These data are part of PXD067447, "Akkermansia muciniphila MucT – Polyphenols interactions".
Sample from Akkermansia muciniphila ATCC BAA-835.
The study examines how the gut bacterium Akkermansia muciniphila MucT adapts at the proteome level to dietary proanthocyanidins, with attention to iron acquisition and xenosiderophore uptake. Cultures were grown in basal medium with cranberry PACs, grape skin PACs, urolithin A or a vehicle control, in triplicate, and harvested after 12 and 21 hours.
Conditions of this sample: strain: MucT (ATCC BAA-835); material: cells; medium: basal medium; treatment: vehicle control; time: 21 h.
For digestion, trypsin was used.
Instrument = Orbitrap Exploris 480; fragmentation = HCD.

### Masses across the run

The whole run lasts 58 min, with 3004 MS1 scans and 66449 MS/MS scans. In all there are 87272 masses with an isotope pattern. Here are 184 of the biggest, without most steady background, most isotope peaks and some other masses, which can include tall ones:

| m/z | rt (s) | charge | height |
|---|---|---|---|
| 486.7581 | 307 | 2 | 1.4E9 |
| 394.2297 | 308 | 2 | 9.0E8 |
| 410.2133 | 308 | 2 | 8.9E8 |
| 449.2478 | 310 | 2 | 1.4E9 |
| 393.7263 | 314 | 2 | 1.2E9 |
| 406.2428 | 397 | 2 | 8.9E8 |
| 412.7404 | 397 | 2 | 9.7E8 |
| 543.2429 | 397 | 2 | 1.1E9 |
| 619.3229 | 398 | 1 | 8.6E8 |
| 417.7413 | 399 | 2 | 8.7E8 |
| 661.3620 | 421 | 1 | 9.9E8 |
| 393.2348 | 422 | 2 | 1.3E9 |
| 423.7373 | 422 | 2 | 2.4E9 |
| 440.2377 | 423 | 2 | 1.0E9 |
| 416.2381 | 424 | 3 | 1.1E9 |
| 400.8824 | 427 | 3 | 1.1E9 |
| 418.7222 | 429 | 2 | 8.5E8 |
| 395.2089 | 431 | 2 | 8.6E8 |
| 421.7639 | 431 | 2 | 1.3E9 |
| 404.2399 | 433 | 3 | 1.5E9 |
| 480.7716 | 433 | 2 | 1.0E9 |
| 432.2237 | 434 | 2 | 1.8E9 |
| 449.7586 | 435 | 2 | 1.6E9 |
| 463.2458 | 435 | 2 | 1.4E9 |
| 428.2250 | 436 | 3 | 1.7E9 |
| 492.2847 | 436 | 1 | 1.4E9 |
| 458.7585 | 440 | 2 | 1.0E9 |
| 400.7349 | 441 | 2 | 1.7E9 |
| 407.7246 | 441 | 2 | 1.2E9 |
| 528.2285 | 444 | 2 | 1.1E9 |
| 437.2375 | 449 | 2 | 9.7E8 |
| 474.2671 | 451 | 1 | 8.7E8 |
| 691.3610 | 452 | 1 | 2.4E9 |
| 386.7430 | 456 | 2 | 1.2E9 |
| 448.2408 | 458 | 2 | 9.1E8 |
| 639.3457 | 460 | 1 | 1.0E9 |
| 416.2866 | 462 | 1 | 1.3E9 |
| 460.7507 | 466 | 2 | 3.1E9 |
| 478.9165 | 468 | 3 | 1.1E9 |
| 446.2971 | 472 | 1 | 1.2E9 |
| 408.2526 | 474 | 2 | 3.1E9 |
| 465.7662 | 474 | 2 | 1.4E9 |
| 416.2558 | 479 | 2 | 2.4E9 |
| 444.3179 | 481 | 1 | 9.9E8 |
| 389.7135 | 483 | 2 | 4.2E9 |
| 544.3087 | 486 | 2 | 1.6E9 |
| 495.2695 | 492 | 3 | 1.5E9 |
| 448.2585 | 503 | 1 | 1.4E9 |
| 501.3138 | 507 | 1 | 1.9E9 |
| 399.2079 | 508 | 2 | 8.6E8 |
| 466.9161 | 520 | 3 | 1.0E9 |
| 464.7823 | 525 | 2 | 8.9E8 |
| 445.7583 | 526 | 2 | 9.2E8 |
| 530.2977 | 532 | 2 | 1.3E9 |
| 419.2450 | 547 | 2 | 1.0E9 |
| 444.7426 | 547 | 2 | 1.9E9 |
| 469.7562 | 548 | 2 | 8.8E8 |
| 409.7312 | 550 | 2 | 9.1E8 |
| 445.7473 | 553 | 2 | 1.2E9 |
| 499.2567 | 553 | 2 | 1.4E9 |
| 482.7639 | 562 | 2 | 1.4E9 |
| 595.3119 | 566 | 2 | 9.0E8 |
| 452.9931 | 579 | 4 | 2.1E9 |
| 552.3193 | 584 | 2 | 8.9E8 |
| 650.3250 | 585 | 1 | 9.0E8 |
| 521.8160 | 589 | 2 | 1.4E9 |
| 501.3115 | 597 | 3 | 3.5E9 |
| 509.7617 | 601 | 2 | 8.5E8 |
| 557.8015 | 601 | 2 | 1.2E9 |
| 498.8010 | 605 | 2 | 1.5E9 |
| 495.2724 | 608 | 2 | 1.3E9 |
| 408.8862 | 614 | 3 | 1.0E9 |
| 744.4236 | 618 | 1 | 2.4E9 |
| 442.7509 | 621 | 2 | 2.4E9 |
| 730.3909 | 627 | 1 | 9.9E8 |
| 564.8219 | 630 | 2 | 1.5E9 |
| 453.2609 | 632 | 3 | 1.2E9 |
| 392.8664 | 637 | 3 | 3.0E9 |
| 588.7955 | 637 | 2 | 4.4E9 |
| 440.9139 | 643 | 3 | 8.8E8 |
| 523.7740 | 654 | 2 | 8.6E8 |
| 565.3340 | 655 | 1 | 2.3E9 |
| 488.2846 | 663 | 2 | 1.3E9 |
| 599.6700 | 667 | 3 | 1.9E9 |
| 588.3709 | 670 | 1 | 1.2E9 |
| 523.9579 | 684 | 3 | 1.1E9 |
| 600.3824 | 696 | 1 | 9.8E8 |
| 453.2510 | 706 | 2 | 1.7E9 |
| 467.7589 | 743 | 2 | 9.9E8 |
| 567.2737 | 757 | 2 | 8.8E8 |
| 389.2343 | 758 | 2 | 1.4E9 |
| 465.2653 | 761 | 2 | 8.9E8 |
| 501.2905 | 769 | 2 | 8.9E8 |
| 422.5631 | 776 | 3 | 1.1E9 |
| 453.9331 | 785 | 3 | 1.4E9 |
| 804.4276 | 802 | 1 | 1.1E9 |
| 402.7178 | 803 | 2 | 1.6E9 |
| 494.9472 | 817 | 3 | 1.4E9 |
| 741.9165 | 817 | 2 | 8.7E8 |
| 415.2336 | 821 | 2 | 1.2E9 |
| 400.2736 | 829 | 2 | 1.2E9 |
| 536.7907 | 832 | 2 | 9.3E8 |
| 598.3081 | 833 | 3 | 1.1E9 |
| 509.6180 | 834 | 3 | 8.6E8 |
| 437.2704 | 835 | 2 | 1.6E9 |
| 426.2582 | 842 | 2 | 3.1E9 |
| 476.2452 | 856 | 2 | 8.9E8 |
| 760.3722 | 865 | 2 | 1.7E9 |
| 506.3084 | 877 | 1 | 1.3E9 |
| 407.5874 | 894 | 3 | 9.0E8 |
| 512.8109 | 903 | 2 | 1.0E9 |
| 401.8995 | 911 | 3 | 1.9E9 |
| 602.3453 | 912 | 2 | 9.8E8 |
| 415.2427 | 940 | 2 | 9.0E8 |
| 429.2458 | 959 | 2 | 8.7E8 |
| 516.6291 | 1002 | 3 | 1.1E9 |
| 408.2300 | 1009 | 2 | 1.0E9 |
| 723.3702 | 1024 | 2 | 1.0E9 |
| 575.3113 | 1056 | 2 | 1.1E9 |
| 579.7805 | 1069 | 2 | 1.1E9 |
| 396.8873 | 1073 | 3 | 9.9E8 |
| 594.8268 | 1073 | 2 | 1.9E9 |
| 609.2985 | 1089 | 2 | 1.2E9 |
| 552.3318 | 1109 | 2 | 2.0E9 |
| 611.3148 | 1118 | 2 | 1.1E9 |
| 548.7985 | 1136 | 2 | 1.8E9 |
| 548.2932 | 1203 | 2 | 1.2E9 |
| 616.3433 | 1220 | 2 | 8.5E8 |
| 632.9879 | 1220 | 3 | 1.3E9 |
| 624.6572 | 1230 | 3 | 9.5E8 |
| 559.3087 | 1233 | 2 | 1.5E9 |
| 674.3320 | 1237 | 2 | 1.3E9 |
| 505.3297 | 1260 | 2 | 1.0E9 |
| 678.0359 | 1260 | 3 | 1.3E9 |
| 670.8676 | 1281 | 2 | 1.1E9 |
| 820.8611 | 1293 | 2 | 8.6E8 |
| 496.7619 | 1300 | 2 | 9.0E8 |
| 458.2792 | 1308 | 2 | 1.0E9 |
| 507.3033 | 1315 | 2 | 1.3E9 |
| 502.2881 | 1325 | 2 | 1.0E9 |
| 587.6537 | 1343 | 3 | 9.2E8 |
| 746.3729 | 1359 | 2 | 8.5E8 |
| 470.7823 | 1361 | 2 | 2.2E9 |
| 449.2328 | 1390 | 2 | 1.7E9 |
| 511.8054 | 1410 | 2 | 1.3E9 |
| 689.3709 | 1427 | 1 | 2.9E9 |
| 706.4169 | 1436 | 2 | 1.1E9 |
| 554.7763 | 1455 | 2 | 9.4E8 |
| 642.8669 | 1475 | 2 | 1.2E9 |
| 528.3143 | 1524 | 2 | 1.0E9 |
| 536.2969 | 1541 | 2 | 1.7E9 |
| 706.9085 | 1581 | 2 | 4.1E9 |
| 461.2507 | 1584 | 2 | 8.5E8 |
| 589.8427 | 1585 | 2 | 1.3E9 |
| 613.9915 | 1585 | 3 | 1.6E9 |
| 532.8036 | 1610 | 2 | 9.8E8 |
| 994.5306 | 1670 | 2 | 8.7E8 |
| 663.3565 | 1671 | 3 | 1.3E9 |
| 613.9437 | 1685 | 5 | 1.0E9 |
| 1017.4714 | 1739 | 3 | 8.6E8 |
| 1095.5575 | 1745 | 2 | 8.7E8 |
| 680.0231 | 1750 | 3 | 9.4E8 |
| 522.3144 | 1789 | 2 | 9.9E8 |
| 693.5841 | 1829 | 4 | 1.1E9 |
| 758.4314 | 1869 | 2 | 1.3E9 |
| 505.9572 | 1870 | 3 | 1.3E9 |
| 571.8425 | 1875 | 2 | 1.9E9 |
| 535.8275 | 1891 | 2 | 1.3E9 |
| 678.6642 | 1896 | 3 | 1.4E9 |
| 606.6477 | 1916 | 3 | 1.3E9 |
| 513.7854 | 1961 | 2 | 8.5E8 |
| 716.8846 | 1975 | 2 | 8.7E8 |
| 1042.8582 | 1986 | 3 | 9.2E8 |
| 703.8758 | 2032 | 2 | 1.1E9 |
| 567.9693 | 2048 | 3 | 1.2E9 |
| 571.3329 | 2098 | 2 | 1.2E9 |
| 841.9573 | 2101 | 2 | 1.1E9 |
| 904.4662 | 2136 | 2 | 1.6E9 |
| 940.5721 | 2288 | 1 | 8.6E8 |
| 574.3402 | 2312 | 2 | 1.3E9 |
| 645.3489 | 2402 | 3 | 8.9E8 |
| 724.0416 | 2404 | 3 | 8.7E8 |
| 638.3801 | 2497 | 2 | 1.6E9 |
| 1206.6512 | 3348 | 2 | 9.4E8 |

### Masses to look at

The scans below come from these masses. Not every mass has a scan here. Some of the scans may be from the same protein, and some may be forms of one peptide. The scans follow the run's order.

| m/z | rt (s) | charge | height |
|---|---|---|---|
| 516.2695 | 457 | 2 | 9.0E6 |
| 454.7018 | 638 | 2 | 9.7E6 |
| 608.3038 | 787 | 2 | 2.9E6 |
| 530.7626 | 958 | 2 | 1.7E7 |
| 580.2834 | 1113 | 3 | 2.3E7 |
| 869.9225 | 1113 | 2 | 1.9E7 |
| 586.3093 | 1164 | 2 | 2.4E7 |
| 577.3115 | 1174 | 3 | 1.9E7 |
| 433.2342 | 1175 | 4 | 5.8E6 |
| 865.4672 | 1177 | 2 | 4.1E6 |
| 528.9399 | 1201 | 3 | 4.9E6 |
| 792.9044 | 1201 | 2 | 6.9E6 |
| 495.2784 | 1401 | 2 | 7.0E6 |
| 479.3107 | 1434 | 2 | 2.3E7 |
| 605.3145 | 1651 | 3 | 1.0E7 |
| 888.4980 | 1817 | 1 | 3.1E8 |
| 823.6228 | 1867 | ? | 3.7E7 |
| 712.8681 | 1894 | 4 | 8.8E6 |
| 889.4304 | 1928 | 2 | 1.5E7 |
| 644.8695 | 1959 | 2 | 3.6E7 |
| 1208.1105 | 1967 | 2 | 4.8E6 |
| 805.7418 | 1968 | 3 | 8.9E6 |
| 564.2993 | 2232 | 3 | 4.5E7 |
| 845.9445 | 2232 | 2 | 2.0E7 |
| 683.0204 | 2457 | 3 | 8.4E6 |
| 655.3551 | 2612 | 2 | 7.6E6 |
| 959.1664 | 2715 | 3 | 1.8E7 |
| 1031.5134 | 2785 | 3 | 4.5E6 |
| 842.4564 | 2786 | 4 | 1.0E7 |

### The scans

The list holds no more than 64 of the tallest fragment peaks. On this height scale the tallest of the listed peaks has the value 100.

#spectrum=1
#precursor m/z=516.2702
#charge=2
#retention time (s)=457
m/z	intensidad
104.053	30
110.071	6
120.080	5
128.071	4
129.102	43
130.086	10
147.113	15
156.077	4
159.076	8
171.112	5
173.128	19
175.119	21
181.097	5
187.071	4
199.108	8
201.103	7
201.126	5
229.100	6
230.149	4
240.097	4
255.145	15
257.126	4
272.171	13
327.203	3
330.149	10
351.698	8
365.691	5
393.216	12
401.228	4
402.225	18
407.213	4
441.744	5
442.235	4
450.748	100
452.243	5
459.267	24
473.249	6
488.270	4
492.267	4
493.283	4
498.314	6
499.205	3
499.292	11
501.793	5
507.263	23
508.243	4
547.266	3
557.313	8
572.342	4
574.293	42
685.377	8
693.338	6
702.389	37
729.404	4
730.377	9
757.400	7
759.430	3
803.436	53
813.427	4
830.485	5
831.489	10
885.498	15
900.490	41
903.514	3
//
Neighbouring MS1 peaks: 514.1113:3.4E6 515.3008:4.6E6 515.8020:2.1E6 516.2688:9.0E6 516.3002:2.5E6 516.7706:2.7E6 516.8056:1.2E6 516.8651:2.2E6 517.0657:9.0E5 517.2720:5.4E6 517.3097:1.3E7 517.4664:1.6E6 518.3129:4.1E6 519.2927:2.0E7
Interpreted peaks: M immonium at 104.053; int(PT-28) at 171.112; y1 at 175.119; int(PT-18) at 181.097; int(PT) at 199.108; a2 at 201.103; b2 at 229.100; int(TK) at 230.149; int(PTK) at 327.203; b3 at 330.149; y6^2 at 351.698; y7-18^2 at 393.216; y7^2 at 402.225; y8-18^2 at 441.744; y8^2 at 450.748; y4 at 459.267; precursor-18^2 at 507.263; y5 at 574.293; y6 at 702.389; y7 at 803.436; y8 at 900.490
Best candidate: MPTKDGQVR, 99%

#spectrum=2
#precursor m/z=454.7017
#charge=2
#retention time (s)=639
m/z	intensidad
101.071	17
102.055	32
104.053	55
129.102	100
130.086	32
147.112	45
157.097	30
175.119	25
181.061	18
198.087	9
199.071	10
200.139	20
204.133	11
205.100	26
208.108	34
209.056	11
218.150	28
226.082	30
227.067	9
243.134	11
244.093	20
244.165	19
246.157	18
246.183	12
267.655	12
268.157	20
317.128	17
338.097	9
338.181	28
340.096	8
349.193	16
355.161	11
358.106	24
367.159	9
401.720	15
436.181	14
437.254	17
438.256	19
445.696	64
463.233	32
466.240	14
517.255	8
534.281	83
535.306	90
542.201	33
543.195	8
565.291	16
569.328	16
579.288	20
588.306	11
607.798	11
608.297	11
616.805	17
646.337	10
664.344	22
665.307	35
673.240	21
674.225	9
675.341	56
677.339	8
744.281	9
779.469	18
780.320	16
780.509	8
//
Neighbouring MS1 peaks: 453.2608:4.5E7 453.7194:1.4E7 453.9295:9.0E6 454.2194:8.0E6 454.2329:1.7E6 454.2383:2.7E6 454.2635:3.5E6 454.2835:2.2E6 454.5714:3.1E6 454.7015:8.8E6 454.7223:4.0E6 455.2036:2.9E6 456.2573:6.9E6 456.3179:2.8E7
Interpreted peaks: a1 at 101.071; M immonium at 104.053; y1-18 at 129.102; y1-17 at 130.086; y1 at 147.112; y2-18 at 200.139; y2 at 218.150; b2-18 at 226.082; b2-17 at 227.067; b2 at 244.093; int(MAN) at 317.128; y3 at 349.193; b3-17 at 358.106; precursor-18^2 at 445.696; y4 at 463.233; b5-18 at 542.201; y6 at 665.307; b6-18 at 673.240; b6-17 at 674.225; b7-18 at 744.281
Best candidate: QDMANMAK, 99%

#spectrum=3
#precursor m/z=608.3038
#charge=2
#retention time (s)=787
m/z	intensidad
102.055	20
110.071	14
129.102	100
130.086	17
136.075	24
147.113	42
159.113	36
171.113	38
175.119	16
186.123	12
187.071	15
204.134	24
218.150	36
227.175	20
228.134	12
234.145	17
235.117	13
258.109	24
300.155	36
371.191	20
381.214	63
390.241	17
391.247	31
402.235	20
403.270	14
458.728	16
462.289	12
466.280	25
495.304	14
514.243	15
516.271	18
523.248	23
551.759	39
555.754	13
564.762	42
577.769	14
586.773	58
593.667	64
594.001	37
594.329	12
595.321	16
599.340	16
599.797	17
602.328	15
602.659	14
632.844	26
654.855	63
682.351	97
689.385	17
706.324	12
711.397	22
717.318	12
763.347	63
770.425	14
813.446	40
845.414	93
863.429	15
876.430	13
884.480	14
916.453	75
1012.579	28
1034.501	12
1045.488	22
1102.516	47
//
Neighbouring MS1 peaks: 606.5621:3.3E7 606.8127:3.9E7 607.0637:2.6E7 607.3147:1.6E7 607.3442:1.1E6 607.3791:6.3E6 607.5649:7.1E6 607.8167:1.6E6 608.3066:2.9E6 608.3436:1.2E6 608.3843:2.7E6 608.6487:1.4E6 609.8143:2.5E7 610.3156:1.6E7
Interpreted peaks: E immonium at 102.055; y1-18 at 129.102; y1-17 at 130.086; Y immonium at 136.075; y1 at 147.113; b2 at 171.113; int(GEA) at 258.109; b3 at 300.155; b4 at 371.191; y7^2 at 458.728; y3 at 466.280; y8-18^2 at 514.243; y8^2 at 523.248; y9^2 at 551.759; y4 at 595.321; precursor-17^2 at 599.797; y5 at 682.351; y6 at 845.414; y7 at 916.453; y8 at 1045.488; y9 at 1102.516
Best candidate: LGEAYSEYRK, 99%

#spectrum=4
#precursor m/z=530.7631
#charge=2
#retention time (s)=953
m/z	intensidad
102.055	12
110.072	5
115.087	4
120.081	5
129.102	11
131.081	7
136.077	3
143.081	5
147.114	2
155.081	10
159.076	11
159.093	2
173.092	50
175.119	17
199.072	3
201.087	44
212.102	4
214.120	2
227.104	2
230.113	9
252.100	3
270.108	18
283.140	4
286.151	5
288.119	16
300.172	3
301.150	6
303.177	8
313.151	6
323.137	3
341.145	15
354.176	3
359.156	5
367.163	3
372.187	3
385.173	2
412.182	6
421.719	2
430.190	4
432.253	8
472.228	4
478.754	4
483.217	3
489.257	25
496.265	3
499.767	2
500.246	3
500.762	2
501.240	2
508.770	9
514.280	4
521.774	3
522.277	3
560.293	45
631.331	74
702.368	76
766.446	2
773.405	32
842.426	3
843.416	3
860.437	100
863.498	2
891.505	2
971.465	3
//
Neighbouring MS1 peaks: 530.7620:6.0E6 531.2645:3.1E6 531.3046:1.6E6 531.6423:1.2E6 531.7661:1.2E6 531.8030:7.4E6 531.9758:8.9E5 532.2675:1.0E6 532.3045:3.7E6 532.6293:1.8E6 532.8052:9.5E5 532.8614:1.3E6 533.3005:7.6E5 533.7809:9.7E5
Interpreted peaks: E immonium at 102.055; int(AA-28) at 115.087; int(SA-28) at 131.081; int(AA) at 143.081; int(SA) at 159.076; W immonium at 159.093; a2 at 173.092; y1 at 175.119; b2 at 201.087; int(SAA-18) at 212.102; int(AAA) at 214.120; int(SAA) at 230.113; b3-18 at 270.108; y2-17 at 286.151; b3 at 288.119; int(SAAA) at 301.150; y2 at 303.177; b4-18 at 341.145; b4 at 359.156; b5-18 at 412.182; y8-18^2 at 421.719; b5 at 430.190; y3-17 at 472.228; b6-18 at 483.217; y3 at 489.257; y4 at 560.293; y5 at 631.331; y6 at 702.368; y7 at 773.405; y8-18 at 842.426; y8-17 at 843.416; y8 at 860.437; y9-18 at 971.465
Best candidate: AESAAAAWQR, 99%

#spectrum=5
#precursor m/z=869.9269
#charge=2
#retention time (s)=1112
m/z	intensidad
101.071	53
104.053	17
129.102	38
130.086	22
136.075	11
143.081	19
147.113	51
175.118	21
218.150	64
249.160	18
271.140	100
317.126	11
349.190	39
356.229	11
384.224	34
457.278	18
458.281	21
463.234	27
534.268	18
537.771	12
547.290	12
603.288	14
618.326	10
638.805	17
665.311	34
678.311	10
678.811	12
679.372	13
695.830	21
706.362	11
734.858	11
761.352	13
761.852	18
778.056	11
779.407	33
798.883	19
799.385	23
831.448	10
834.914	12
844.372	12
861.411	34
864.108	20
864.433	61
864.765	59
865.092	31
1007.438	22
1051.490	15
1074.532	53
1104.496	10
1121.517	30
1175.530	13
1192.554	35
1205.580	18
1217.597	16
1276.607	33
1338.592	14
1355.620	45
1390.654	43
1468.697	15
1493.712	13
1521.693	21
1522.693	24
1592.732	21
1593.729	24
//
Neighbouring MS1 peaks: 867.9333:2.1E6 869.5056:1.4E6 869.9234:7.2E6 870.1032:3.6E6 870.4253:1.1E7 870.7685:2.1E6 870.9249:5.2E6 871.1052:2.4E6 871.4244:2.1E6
Against scan 2, the neutral mass is about 830.45 Da heavier. Recurring here: that scan's y1, y2, y3, y4 and y6. Shifted by that mass: that scan's b2 to 1074.532 (b10 here).
Interpreted peaks: Q immonium at 101.071; M immonium at 104.053; y1-18 at 129.102; y1-17 at 130.086; Y immonium at 136.075; b2 at 143.081; y1 at 147.113; y2 at 218.150; b3 at 271.140; int(MAN) at 317.126; y3 at 349.190; a4 at 356.229; b4 at 384.224; y4 at 463.234; y5 at 534.268; b10^2 at 537.771; b5 at 547.290; b11^2 at 603.288; b6 at 618.326; b12^2 at 638.805; y6 at 665.311; y12^2 at 678.311; y12^2 isotope at 678.811; b13^2 at 695.830; y13^2 at 734.858; b14^2 at 761.352; b14^2 isotope at 761.852; y14^2 at 798.883; y14^2 isotope at 799.385; b8 at 831.448; precursor-17^2 at 861.411; b10 at 1074.532; y10-17 at 1104.496; y10 at 1121.517; y11-17 at 1175.530; y11 at 1192.554; b11 at 1205.580; b12 at 1276.607; y12-17 at 1338.592; y12 at 1355.620; b13 at 1390.654; y13 at 1468.697; b14 at 1521.693; b14 isotope at 1522.693; b15 at 1592.732; b15 isotope at 1593.729
Best candidate: AAQIYAGRQDMANMAK, 99%

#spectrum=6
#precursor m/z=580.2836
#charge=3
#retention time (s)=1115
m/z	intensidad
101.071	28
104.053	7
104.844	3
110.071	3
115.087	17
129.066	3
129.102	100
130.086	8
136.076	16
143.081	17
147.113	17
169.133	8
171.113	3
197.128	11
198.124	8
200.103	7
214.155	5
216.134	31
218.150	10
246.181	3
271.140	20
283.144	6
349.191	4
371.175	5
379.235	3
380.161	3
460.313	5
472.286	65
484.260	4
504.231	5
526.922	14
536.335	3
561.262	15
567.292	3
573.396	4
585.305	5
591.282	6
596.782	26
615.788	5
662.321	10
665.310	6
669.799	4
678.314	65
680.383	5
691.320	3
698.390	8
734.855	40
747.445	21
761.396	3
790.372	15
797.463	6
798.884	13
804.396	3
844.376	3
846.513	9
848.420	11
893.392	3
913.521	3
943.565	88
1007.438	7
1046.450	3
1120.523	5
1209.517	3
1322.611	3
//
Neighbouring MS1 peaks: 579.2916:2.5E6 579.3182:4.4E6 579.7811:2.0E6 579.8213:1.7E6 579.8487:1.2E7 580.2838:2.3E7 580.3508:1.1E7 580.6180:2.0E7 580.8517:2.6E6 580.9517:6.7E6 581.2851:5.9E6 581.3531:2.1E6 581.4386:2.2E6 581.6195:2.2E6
Same neutral mass as scan 5, at another charge and at about the same time. The peaks in common include that scan's b3, y1, y2, y3, y6, y12^2, y13^2 and y14^2.
Interpreted peaks: Q immonium at 101.071; M immonium at 104.053; a2 at 115.087; y1-18 at 129.102; y1-17 at 130.086; Y immonium at 136.076; b2 at 143.081; y1 at 147.113; y2 at 218.150; b3 at 271.140; y3 at 349.191; y10^2 at 561.262; y11^2 at 596.782; y6 at 665.310; y12-17^2 at 669.799; y12^2 at 678.314; y13^2 at 734.855; y14-17^2 at 790.372; y14^2 at 798.884
Best candidate: AAQIYAGRQDMANMAK, 99%

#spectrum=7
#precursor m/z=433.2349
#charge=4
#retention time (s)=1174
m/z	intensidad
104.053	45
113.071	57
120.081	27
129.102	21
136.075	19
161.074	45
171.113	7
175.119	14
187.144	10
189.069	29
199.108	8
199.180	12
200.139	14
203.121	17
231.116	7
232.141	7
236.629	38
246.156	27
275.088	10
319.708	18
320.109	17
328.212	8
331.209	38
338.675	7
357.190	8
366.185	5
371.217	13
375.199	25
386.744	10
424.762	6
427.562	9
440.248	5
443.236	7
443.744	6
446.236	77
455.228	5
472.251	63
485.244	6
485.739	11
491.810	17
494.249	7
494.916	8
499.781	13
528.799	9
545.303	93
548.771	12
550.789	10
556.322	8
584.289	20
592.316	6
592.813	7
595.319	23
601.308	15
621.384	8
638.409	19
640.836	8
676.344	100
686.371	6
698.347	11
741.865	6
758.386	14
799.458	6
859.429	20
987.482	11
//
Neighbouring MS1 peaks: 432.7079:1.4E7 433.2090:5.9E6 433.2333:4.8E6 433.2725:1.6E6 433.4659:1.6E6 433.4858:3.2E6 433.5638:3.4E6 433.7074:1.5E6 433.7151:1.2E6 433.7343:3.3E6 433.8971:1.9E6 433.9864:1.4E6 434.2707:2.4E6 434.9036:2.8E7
Interpreted peaks: M immonium at 104.053; y1 at 175.119; a2 at 199.180; y4^2 at 236.629; y2 at 246.156; y3-18 at 357.190; y3 at 375.199; y4-17 at 455.228; y4 at 472.251; b9^2 at 528.799; b6 at 686.371; b7 at 799.458
Best candidate: LLKDESLKEMAPEAR, 99%
Probable co-eluting peptide: GMMVDVGR, 2+, precursor 432.71. Ions: b2 at 189.069; y2 at 232.141; b3 at 320.109; y3 at 331.209; y4 at 446.236; y5 at 545.303; y6 at 676.344

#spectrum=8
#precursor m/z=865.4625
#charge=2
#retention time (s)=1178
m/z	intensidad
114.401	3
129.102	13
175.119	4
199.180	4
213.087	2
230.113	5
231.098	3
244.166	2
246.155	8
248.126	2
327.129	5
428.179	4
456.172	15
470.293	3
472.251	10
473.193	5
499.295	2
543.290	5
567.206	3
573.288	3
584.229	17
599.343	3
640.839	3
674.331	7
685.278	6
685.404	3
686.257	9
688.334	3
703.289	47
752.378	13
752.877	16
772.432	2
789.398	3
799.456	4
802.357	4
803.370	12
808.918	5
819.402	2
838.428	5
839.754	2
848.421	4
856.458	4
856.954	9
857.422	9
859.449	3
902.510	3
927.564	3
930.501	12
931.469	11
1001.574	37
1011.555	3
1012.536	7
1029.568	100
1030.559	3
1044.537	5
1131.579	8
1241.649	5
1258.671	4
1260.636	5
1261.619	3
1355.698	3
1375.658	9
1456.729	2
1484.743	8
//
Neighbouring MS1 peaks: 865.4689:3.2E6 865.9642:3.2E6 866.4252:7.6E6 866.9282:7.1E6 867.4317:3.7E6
The same neutral mass as scan 7, in a different charge state and at about the same time. Recurring here: that scan's b7, y1, y2 and y4.
Interpreted peaks: y1 at 175.119; a2 at 199.180; y2 at 246.155; b4 at 470.293; y4 at 472.251; y5 at 543.290; b5 at 599.343; y6 at 674.331; y12^2 at 688.334; y13^2 at 752.378; y13^2 isotope at 752.877; b7 at 799.456; y7 at 803.370; y14^2 at 808.918; precursor-18^2 at 856.458; precursor-17^2 at 856.954; b8 at 927.564; y8 at 931.469; y9 at 1044.537; y10 at 1131.579; b11-17 at 1241.649; b11 at 1258.671; y11 at 1260.636; y12 at 1375.658; b13 at 1484.743
Best candidate: LLKDESLKEMAPEAR, 99%
Probable co-eluting peptide: QRTLSVSSAVPDNEQT, 2+, precursor 866.42. Ions: y2 at 248.126; b6 at 685.404; y6 at 703.289; b7 at 772.432; y7 at 802.357; b9 at 930.501; b10 at 1029.568; b13 at 1355.698

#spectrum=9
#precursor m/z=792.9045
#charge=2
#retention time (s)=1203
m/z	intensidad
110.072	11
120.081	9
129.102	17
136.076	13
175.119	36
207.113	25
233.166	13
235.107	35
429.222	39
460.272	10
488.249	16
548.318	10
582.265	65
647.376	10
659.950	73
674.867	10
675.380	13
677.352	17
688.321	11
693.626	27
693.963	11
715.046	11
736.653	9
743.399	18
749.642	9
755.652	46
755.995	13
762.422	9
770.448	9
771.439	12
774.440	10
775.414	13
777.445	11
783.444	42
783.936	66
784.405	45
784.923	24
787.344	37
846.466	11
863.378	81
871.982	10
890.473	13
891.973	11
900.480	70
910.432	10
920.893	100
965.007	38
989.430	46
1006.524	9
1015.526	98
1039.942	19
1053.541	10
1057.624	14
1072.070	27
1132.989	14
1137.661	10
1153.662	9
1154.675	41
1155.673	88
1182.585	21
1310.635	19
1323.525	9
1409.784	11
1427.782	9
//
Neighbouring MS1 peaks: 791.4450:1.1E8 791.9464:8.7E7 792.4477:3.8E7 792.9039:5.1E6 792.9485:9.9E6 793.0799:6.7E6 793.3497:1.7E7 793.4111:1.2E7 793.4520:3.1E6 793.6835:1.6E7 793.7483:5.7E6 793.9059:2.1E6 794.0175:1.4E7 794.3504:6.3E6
Interpreted peaks: y1-18 at 129.102; Y immonium at 136.076; b5 at 675.380; b6 at 762.422; precursor-17^2 at 784.405; b7 at 890.473; y7 at 910.432; b8 at 1053.541; b9 at 1182.585; b10 at 1310.635
Best candidate: YREILSQYEQQK, 90%

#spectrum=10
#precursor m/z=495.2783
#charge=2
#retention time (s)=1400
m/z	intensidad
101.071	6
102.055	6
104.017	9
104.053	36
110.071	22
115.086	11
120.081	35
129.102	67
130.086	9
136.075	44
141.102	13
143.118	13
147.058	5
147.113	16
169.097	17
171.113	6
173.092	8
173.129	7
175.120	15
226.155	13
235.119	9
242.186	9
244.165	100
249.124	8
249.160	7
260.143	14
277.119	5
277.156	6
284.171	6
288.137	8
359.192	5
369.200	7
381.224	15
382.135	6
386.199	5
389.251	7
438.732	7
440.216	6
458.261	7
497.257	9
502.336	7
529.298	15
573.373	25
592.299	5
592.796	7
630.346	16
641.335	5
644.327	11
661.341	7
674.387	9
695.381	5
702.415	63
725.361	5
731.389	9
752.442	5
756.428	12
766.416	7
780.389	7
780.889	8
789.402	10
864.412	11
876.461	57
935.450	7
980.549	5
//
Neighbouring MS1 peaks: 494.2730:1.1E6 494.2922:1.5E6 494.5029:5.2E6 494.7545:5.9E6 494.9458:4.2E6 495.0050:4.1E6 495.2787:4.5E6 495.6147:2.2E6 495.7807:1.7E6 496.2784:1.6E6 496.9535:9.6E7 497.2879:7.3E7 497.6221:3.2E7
Interpreted peaks: E immonium at 102.055; y1 at 175.120; a2 at 260.143; b2 at 288.137; y3 at 389.251; y7^2 at 438.732; y4 at 502.336; y5 at 573.373; y6 at 702.415; y7 at 876.461
Best candidate: IC(pam)EALTLR, 90%

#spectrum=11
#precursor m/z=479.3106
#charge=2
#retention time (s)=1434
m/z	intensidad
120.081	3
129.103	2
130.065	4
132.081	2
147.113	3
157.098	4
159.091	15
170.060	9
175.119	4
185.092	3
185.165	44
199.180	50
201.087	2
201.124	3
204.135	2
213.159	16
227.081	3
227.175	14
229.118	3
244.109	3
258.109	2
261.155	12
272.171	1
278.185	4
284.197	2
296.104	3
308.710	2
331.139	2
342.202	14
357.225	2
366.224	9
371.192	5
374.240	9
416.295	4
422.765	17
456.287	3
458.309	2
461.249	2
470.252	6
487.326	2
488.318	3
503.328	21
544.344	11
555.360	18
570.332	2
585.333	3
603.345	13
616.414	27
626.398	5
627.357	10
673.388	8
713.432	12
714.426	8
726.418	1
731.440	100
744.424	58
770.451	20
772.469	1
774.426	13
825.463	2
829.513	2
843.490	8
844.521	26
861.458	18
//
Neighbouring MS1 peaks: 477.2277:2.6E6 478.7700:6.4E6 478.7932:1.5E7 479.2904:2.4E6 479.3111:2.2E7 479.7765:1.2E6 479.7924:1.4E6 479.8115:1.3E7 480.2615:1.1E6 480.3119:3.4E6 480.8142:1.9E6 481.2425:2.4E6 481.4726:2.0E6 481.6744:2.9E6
Interpreted peaks: y1-18 at 129.103; y1 at 147.113; a2 at 199.180; int(LS) at 201.124; b2 at 227.175; int(LD) at 229.118; y5^2 at 308.710; b3 at 342.202; int(SLR) at 357.225; y6^2 at 366.224; y3 at 416.295; y7^2 at 422.765; y4 at 503.328; y5 at 616.414; y6-18 at 713.432; y6 at 731.440; y7 at 844.521
Best candidate: LLDLSLRK, 99%
Probable co-eluting peptide: LVAEGLIGGK, 2+, precursor 478.79. Ions: y2 at 204.135; b2 at 213.159; y3 at 261.155; b3 at 284.197; y4 at 374.240; y5 at 487.326; y6 at 544.344; y7 at 673.388; y8 at 744.424; y9 at 843.490

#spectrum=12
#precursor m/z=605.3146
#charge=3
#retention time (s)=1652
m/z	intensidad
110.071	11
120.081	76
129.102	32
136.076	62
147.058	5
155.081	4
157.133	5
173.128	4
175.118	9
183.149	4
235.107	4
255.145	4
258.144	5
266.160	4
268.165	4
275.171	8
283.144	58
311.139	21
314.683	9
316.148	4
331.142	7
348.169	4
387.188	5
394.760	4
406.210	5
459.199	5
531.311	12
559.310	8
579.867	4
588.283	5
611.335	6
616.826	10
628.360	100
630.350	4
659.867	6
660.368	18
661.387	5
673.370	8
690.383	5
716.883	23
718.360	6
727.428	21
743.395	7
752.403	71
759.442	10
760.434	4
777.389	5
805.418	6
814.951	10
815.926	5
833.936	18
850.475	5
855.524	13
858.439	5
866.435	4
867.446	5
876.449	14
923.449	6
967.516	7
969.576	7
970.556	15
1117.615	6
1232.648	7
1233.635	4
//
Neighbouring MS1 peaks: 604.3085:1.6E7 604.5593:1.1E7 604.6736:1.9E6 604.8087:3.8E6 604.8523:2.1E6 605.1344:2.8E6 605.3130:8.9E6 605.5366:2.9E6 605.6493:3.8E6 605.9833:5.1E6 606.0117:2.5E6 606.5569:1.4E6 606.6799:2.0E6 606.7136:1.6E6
Interpreted peaks: F immonium at 120.081; Y immonium at 136.076; y1 at 175.118; int(YA) at 235.107; y4^2 at 266.160; a2 at 283.144; b2 at 311.139; y5^2 at 314.683; int(SID) at 316.148; int(ASID) at 387.188; y4 at 531.311; y9^2 at 559.310; y5-17 at 611.335; y10^2 at 616.826; y5 at 628.360; y11^2 at 673.370; y12^2 at 716.883; y6 at 727.428; y13-18^2 at 743.395; y13^2 at 752.403; y14^2 at 833.936; y7 at 855.524; y8 at 970.556; y9 at 1117.615; y10 at 1232.648
Best candidate: FYASIDFDKVPPKMR, 99%

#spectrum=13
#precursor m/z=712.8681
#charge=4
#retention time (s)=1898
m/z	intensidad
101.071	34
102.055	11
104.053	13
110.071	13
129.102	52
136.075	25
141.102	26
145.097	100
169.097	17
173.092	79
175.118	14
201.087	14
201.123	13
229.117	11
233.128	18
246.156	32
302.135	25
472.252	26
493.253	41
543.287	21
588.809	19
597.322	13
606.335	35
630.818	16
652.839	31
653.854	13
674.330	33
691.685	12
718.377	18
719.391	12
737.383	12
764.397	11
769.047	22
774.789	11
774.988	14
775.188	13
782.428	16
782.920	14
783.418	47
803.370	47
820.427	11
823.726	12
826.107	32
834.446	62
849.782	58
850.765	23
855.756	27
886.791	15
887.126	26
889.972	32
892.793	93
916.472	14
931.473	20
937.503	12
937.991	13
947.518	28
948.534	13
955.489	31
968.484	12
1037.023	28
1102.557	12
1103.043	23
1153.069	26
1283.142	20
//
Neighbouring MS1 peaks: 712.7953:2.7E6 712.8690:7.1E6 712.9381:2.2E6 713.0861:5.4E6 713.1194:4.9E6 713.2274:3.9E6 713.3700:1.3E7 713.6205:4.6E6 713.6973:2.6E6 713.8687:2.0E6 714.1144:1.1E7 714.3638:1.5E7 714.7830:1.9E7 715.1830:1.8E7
Against scan 7, this peptide measures about 1118.53 Da heavier. Shared peaks include that scan's y1, y2 and y4.
Interpreted peaks: Q immonium at 101.071; E immonium at 102.055; M immonium at 104.053; Y immonium at 136.075; int(AP-28) at 141.102; a2 at 145.097; int(AP) at 169.097; b2 at 173.092; y1 at 175.118; int(AE) at 201.087; int(SL) at 201.123; y2 at 246.156; b3 at 302.135; y4 at 472.252; y5 at 543.287; y11^2 at 630.818; y6 at 674.330; y19^3 at 764.397; y20^3 at 783.418; y7 at 803.370; y21^3 at 826.107; y22^3 at 849.782; y23^3 at 892.793; y24^3 at 916.472; y8 at 931.473
Best candidate: TAEAQGLYERLLKDESLKEMAPEAR, 99%

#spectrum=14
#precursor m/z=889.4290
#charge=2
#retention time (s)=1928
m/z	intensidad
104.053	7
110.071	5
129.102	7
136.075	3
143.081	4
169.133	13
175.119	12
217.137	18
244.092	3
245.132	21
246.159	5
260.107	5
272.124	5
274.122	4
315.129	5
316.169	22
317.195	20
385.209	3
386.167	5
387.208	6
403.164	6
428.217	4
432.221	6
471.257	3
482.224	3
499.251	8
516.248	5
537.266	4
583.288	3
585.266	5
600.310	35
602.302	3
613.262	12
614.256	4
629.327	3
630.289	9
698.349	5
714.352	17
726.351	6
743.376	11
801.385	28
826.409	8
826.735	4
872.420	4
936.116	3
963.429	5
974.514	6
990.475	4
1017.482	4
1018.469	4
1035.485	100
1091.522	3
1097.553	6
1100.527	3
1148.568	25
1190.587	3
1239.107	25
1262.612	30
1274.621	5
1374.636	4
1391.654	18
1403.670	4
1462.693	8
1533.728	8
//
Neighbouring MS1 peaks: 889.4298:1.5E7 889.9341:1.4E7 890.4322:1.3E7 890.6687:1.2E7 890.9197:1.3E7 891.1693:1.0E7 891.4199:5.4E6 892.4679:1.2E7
Interpreted peaks: M immonium at 104.053; int(AA) at 143.081; y1 at 175.119; a2 at 217.137; int(EN) at 244.092; b2 at 245.132; y2 at 246.159; int(AAE) at 272.124; int(MAA) at 274.122; int(AEN) at 315.129; b3 at 316.169; y3 at 317.195; int(AAEN) at 386.167; b4 at 387.208; int(MAAE) at 403.164; int(AENL) at 428.217; y4 at 432.221; b5 at 516.248; y6-17 at 583.288; y6 at 600.310; b6-17 at 613.262; b6 at 630.289; y7 at 714.352; b7-17 at 726.351; b7 at 743.376; y8 at 801.385; y10-18 at 1017.482; y10 at 1035.485; y11 at 1148.568; y12 at 1262.612; y13-17 at 1374.636; y13 at 1391.654; y14 at 1462.693; y15 at 1533.728
Best candidate: LMAAENLFSSNPADAAR, 99%

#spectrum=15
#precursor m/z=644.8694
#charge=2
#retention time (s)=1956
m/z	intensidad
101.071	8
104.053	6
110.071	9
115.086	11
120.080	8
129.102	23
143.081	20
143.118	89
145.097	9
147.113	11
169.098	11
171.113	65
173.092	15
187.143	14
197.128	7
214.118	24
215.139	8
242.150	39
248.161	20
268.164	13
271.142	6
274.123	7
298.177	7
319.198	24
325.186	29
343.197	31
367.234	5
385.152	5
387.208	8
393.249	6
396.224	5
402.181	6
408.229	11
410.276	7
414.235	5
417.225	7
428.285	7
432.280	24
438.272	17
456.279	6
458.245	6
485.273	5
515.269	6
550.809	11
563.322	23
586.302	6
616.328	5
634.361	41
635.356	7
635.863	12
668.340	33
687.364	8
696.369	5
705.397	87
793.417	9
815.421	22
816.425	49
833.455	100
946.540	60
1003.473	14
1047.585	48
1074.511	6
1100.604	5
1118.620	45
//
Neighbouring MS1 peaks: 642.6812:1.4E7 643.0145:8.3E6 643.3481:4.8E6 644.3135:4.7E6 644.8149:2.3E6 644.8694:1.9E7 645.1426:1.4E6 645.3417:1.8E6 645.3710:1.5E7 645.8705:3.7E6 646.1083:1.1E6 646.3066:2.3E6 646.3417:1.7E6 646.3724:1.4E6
Interpreted peaks: Q immonium at 101.071; M immonium at 104.053; y1-18 at 129.102; a2 at 143.118; int(AT-28) at 145.097; y1 at 147.113; b2 at 171.113; int(AT) at 173.092; int(TL-28) at 187.143; int(TL-18) at 197.128; int(TL) at 215.139; b3 at 242.150; y2 at 248.161; int(QAA) at 271.142; int(AAM) at 274.123; y3 at 319.198; b4-18 at 325.186; b4 at 343.197; int(AAML) at 387.208; int(QAAM) at 402.181; y8-18^2 at 408.229; int(ATLQ) at 414.235; a5 at 428.285; y4 at 432.280; b5-18 at 438.272; b5 at 456.279; y11-18^2 at 550.809; y5 at 563.322; y6 at 634.361; precursor-18^2 at 635.863; y7 at 705.397; y8-17 at 816.425; y8 at 833.455; y9 at 946.540; y10 at 1047.585; y11-18 at 1100.604; y11 at 1118.620
Best candidate: GIATLQAAMLATK, 99%
Probable co-eluting peptide: AAAAGMFPGGYFK, 2+, precursor 644.32. Ions: b2 at 143.081; b3 at 214.118; y6 at 668.340; y9 at 1003.473; y10 at 1074.511

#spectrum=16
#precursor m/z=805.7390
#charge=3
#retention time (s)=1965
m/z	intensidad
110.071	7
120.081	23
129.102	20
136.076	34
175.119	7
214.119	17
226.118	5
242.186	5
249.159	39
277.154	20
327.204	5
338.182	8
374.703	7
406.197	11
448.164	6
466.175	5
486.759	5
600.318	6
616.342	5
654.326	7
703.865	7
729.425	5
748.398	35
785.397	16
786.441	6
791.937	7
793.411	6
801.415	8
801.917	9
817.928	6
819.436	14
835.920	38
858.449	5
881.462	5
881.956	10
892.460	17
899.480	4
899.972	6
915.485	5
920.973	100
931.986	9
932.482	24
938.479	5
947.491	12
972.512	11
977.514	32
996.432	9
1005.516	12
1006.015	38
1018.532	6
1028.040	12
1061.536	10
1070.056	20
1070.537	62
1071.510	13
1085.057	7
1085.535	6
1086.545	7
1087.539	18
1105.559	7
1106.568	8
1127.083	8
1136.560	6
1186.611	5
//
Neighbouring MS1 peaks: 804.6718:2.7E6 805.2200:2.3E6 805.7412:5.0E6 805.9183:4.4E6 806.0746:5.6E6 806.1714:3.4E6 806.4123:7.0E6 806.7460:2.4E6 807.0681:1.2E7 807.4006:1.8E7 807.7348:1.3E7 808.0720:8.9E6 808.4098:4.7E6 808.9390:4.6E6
Interpreted peaks: F immonium at 120.081; Y immonium at 136.076; y1 at 175.119; a2 at 249.159; b2 at 277.154; y2 at 338.182; y6^2 at 374.703; b3 at 406.197; y6 at 748.398; y7-18 at 801.415; y7 at 819.436; y15^2 at 881.462; y16^2 at 931.986; b7 at 938.479; y8 at 947.491; y17^2 at 1005.516; y9 at 1018.532; b8 at 1085.535; b8 isotope at 1086.545; y10 at 1105.559; y10 isotope at 1106.568
Best candidate: YLEFTQRFPQSAQAPLAEYR, 99%
Probable co-eluting peptide: VNLKPTEFDKDSINITFAVDGGELSRPEK, 4+, precursor 805.67. Ions: b2 at 214.119; b3 at 327.204; y5 at 616.342; y6 at 729.425; y8 at 915.485; y9 at 972.512; y10 at 1087.539; y11 at 1186.611

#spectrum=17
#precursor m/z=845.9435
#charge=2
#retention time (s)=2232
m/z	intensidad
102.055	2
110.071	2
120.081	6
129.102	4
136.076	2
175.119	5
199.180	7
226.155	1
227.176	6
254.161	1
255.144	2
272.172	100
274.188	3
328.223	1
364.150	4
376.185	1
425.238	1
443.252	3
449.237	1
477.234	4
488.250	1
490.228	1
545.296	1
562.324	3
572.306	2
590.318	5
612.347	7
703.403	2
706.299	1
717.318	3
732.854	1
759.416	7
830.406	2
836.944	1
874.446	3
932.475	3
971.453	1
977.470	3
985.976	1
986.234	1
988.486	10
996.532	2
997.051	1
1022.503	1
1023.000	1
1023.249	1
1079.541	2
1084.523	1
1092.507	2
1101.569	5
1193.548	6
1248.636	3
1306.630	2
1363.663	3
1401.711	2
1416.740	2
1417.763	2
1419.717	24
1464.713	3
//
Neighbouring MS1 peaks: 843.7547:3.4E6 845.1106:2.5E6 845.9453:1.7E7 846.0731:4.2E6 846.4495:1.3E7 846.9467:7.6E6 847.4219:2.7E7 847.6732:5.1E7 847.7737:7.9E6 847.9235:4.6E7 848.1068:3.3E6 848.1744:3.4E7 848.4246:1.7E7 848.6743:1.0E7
Interpreted peaks: F immonium at 120.081; y1 at 175.119; a2 at 199.180; int(PK) at 226.155; b2 at 227.176; y2-18 at 254.161; y2-17 at 255.144; y2 at 272.172; b3 at 328.223; int(TDF) at 364.150; int(DFI) at 376.185; b4-18 at 425.238; b4 at 443.252; int(LTDF) at 477.234; int(DFPK) at 488.250; int(DFIN) at 490.228; a5 at 562.324; b5-18 at 572.306; b5 at 590.318; y5 at 612.347; b6 at 703.403; y12^2 at 732.854; y6 at 759.416; precursor-18^2 at 836.944; y7 at 874.446; b8 at 932.475; y8-17 at 971.453; y8 at 988.486; b9 at 1079.541; y9 at 1101.569; y10 at 1248.636; y11 at 1363.663; b12-18 at 1401.711; b12 at 1419.717; y12 at 1464.713
Best candidate: LLTDFINDFPKDPR, 99%

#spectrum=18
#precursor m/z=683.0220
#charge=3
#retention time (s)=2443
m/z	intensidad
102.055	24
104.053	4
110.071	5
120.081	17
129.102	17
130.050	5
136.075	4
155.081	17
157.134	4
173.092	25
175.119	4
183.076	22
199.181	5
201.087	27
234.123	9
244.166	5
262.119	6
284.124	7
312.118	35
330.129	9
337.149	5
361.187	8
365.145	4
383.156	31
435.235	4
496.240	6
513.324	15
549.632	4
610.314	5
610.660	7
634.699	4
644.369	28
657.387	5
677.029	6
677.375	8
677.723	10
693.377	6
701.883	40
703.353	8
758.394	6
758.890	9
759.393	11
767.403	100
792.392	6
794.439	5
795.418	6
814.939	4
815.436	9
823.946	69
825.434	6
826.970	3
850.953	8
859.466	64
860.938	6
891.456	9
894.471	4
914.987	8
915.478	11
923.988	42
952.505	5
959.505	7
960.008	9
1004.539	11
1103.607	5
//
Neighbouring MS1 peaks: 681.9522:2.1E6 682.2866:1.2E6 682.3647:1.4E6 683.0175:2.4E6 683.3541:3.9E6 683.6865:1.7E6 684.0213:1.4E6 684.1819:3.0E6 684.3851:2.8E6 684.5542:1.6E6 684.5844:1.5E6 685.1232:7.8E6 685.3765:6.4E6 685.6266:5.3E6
Interpreted peaks: a1 at 102.055; M immonium at 104.053; F immonium at 120.081; y1-18 at 129.102; a2 at 173.092; b2-18 at 183.076; b2 at 201.087; y2 at 244.166; b3-18 at 312.118; b3 at 330.129; b4-18 at 383.156; b5-18 at 496.240; y8^2 at 513.324; y10^2 at 644.369; y5 at 657.387; y11-17^2 at 693.377; y11^2 at 701.883; y12-18^2 at 758.394; y12-17^2 at 758.890; y12-17^2 isotope at 759.393; y12^2 at 767.403; y13-18^2 at 814.939; y13-17^2 at 815.436; y13^2 at 823.946; y14-17^2 at 850.953; y14^2 at 859.466; y15-18^2 at 914.987; y15-17^2 at 915.478; y15^2 at 923.988; y16^2 at 959.505; y16^2 isotope at 960.008
Best candidate: EAEALMDFDRVIARWPK, 99%

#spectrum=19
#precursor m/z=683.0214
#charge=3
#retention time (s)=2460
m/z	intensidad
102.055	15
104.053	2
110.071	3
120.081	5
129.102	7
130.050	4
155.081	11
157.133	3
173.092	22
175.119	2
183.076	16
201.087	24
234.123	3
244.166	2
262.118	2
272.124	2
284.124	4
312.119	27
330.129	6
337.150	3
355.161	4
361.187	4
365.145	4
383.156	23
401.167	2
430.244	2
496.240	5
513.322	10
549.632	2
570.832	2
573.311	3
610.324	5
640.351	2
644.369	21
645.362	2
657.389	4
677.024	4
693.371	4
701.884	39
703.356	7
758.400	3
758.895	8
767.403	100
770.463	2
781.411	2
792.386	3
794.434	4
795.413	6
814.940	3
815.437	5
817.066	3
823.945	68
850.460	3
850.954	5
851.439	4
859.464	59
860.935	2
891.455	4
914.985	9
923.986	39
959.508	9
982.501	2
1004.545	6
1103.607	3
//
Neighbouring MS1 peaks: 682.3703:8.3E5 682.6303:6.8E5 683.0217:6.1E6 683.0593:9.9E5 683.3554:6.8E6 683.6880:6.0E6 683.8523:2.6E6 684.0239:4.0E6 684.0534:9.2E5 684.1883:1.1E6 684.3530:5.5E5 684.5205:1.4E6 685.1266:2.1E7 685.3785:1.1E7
The same precursor as scan 18 and at about the same time. Shared peaks include scan 18's y8^2, y10^2, y11^2, y12^2, y13^2, y14^2, y15^2 and y16^2.
Interpreted peaks: a1 at 102.055; M immonium at 104.053; F immonium at 120.081; y1-18 at 129.102; a2 at 173.092; b2-18 at 183.076; b2 at 201.087; y2 at 244.166; int(AEA) at 272.124; b3-18 at 312.119; b3 at 330.129; b4-18 at 383.156; b4 at 401.167; y3 at 430.244; b5-18 at 496.240; y8^2 at 513.322; y9^2 at 570.832; y14^3 at 573.311; y5-17 at 640.351; y10^2 at 644.369; y5 at 657.389; y11-17^2 at 693.371; y11^2 at 701.884; y12-18^2 at 758.400; y12-17^2 at 758.895; y12^2 at 767.403; y6 at 770.463; y13-18^2 at 814.940; y13-17^2 at 815.437; y13^2 at 823.945; y14-18^2 at 850.460; y14-17^2 at 850.954; y14^2 at 859.464; y15-18^2 at 914.985; y15^2 at 923.986; y16^2 at 959.508
Best candidate: EAEALMDFDRVIARWPK, 99%

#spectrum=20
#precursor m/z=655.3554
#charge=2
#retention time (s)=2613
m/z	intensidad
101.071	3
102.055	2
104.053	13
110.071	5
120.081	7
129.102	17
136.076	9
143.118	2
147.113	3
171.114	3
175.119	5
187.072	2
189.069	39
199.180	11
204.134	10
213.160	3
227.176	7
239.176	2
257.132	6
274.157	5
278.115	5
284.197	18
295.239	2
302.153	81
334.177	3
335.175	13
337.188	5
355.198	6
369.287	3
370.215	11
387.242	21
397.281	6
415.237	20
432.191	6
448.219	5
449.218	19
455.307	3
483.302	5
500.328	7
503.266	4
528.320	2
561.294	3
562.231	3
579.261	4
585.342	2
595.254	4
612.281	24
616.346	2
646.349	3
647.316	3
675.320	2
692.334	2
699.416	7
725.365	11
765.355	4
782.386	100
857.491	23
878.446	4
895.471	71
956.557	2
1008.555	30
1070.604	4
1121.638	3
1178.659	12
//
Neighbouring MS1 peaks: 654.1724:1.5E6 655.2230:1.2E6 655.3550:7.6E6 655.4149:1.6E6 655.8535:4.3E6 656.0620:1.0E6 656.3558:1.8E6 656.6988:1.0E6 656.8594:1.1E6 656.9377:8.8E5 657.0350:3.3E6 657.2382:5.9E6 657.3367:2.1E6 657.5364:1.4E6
Interpreted peaks: M immonium at 104.053; y1-18 at 129.102; Y immonium at 136.076; int(GL-28) at 143.118; y1 at 147.113; int(GL) at 171.114; b2 at 189.069; int(LL-28) at 199.180; y2 at 204.134; int(LL) at 227.176; a3 at 274.157; int(YN) at 278.115; int(GLL) at 284.197; b3 at 302.153; int(GLY) at 334.177; y3 at 335.175; a4 at 387.242; int(GLLL) at 397.281; b4 at 415.237; y4-17 at 432.191; int(GLYN) at 448.219; y4 at 449.218; a5 at 500.328; b5 at 528.320; b6 at 585.342; y5-17 at 595.254; y5 at 612.281; precursor-18^2 at 646.349; y6 at 725.365; y7-17 at 765.355; y7 at 782.386; y8-17 at 878.446; y8 at 895.471; y9 at 1008.555; y10 at 1121.638; y11 at 1178.659
Best candidate: MGLLLGLYNMGK, 99%

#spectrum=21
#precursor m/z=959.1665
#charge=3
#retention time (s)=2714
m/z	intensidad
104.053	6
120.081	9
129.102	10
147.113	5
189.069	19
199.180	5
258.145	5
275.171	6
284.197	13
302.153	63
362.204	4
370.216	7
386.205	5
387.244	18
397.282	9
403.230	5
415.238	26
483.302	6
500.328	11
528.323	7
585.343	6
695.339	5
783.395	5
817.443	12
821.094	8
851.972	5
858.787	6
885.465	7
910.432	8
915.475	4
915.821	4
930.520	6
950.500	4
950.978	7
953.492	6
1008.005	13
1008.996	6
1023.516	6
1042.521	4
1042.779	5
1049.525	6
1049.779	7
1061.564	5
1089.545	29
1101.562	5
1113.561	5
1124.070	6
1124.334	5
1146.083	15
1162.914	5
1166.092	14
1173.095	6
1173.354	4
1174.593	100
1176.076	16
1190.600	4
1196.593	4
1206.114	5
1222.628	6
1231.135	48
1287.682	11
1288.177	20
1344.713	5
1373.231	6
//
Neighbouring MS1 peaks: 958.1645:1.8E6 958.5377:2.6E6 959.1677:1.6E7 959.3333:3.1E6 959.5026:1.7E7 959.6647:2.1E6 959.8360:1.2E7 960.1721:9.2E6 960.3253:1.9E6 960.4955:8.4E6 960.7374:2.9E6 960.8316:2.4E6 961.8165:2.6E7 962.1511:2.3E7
Relative to scan 20, the neutral mass is about 1565.78 Da heavier. Recurring here: scan 20's b2, b3, b4, b5, b6 and y1.
Interpreted peaks: M immonium at 104.053; y1-18 at 129.102; y1 at 147.113; b2 at 189.069; y2-17 at 258.145; y2 at 275.171; int(GLL) at 284.197; b3 at 302.153; y3-17 at 386.205; a4 at 387.244; int(GLLL) at 397.282; y3 at 403.230; b4 at 415.238; a5 at 500.328; b5 at 528.323; b6 at 585.343; y5 at 695.339; y21^3 at 858.787; y14^2 at 885.465; y7 at 910.432; y15^2 at 950.978; precursor-17^3 at 953.492; y16^2 at 1008.005; y8 at 1023.516; y17^2 at 1089.545; y18^2 at 1146.083; y19-17^2 at 1166.092; y19^2 at 1174.593; y20-17^2 at 1222.628; y20^2 at 1231.135; y21^2 at 1287.682; y21^2 isotope at 1288.177
Best candidate: MGLLLGLYNMGKYREILSQYEQQK, 99%

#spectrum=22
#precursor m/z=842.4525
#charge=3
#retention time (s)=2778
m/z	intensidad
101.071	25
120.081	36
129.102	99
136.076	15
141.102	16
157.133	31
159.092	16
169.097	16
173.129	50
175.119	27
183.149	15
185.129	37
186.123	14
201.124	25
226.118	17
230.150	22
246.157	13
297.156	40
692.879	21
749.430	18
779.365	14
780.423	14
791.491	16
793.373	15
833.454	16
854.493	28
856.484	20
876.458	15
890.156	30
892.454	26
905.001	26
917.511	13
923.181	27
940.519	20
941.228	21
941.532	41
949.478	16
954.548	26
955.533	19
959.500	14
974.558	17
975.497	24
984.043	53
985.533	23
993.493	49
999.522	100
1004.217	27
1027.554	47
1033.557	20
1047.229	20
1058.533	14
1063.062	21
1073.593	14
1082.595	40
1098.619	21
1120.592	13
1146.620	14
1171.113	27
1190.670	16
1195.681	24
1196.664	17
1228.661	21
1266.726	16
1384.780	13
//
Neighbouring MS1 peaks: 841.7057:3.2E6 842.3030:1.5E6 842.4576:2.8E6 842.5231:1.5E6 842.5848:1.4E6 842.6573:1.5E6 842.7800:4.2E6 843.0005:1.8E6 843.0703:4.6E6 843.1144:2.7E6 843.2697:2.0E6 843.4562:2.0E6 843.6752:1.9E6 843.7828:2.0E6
Interpreted peaks: Q immonium at 101.071; Y immonium at 136.076; a2 at 157.133; y1 at 175.119; b2 at 185.129; y6 at 791.491; y15^2 at 905.001; y16^2 at 940.519; b18^2 at 949.478; y7 at 954.548; y17^2 at 984.043; y18^2 at 1027.554; y19^2 at 1063.062; y8 at 1082.595; y20^2 at 1120.592; y21^2 at 1171.113; y9 at 1195.681; y10 at 1266.726
Best candidate: LATDASSAGEIDKAIQYYQLVIR, 90%

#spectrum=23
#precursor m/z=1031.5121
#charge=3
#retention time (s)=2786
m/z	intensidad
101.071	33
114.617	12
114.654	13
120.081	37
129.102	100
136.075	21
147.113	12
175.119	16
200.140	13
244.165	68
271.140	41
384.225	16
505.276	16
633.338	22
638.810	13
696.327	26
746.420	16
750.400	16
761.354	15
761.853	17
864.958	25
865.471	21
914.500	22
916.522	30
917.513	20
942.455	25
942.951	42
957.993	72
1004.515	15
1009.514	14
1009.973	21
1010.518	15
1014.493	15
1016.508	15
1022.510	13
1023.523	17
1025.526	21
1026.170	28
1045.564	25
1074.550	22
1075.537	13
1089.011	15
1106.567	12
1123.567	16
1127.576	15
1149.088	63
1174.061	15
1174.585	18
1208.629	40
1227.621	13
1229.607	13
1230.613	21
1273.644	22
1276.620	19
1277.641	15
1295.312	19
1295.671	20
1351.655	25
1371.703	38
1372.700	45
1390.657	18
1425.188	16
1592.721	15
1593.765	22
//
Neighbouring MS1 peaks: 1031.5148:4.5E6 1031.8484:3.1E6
Interpreted peaks: Q immonium at 101.071; F immonium at 120.081; y1-18 at 129.102; Y immonium at 136.075; y1 at 147.113; y2 at 244.165; b3 at 271.140; b4 at 384.225; y4 at 505.276; y5 at 633.338; b12^2 at 638.810; y6 at 746.420; y12^2 at 750.400; b14^2 at 761.354; b14^2 isotope at 761.853; y8 at 916.522; b17^2 at 942.455; b17^2 isotope at 942.951; y17^2 at 1009.514; y9 at 1045.564; b10 at 1074.550; y10 at 1208.629; b12 at 1276.620; y11 at 1371.703; y11 isotope at 1372.700; b13 at 1390.657; b15 at 1592.721
Best candidate: AAQIYAGRQDMANMAKYYEGLIQNFPK at M+1, 90%

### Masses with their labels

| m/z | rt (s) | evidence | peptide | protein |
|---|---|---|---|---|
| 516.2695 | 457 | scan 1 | MPTKDGQVR | Tetratricopeptide TPR_2 repeat protein (B2URI0) |
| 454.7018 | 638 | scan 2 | QDMANMAK | Tetratricopeptide TPR_2 repeat protein (B2URI0) |
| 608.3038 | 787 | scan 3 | LGEAYSEYRK | Tetratricopeptide TPR_2 repeat protein (B2URI0) |
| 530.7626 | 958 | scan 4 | AESAAAAWQR | Tetratricopeptide TPR_2 repeat protein (B2URI0) |
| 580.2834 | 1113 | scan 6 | AAQIYAGRQDMANMAK | Tetratricopeptide TPR_2 repeat protein (B2URI0) |
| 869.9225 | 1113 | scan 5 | AAQIYAGRQDMANMAK | Tetratricopeptide TPR_2 repeat protein (B2URI0) |
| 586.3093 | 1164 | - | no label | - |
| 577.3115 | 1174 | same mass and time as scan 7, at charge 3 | LLKDESLKEMAPEAR | Tetratricopeptide TPR_2 repeat protein (B2URI0) |
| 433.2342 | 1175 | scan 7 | LLKDESLKEMAPEAR | Tetratricopeptide TPR_2 repeat protein (B2URI0) |
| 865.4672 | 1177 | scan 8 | LLKDESLKEMAPEAR | Tetratricopeptide TPR_2 repeat protein (B2URI0) |
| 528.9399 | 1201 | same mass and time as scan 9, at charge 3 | YREILSQYEQQK | Tetratricopeptide TPR_2 repeat protein (B2URI0) |
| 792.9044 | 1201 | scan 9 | YREILSQYEQQK | Tetratricopeptide TPR_2 repeat protein (B2URI0) |
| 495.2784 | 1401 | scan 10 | IC(pam)EALTLR | Tetratricopeptide TPR_2 repeat protein (B2URI0) |
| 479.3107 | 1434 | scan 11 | LLDLSLRK | Tetratricopeptide TPR_2 repeat protein (B2URI0) |
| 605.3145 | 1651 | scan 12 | FYASIDFDKVPPKMR | Tetratricopeptide TPR_2 repeat protein (B2URI0) |
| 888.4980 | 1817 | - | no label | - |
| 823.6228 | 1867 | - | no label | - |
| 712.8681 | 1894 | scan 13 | TAEAQGLYERLLKDESLKEMAPEAR | Tetratricopeptide TPR_2 repeat protein (B2URI0) |
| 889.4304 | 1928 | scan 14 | LMAAENLFSSNPADAAR | Tetratricopeptide TPR_2 repeat protein (B2URI0) |
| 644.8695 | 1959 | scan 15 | GIATLQAAMLATK | Tetratricopeptide TPR_2 repeat protein (B2URI0) |
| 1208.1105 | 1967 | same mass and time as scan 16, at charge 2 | YLEFTQRFPQSAQAPLAEYR | Tetratricopeptide TPR_2 repeat protein (B2URI0) |
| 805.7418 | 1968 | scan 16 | YLEFTQRFPQSAQAPLAEYR | Tetratricopeptide TPR_2 repeat protein (B2URI0) |
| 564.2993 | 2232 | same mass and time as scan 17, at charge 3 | LLTDFINDFPKDPR | Tetratricopeptide TPR_2 repeat protein (B2URI0) |
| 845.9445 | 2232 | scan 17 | LLTDFINDFPKDPR | Tetratricopeptide TPR_2 repeat protein (B2URI0) |
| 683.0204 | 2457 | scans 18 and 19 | EAEALMDFDRVIARWPK | Tetratricopeptide TPR_2 repeat protein (B2URI0) |
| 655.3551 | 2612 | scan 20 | MGLLLGLYNMGK | Tetratricopeptide TPR_2 repeat protein (B2URI0) |
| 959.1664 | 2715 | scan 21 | MGLLLGLYNMGKYREILSQYEQQK | Tetratricopeptide TPR_2 repeat protein (B2URI0) |
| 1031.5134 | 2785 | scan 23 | AAQIYAGRQDMANMAKYYEGLIQNFPK at M+1 | Tetratricopeptide TPR_2 repeat protein (B2URI0) |
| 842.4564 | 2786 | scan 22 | LATDASSAGEIDKAIQYYQLVIR | Tetratricopeptide TPR_2 repeat protein (B2URI0) |

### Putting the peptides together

- Scans 1, 2, 3, 4, 5, 6, 7, 8, 9, 10, 11, 12, 13, 14, 15, 16, 17, 18, 19, 20, 21, 22 and 23: 20 peptides of Tetratricopeptide TPR_2 repeat protein (Amuc_1240, B2URI0). These scans cover residues 54-81, 118-140, 203-212, 225-237, 241-289, 293-301, 381-412, 435-456 and 466-519 of its 795 residues.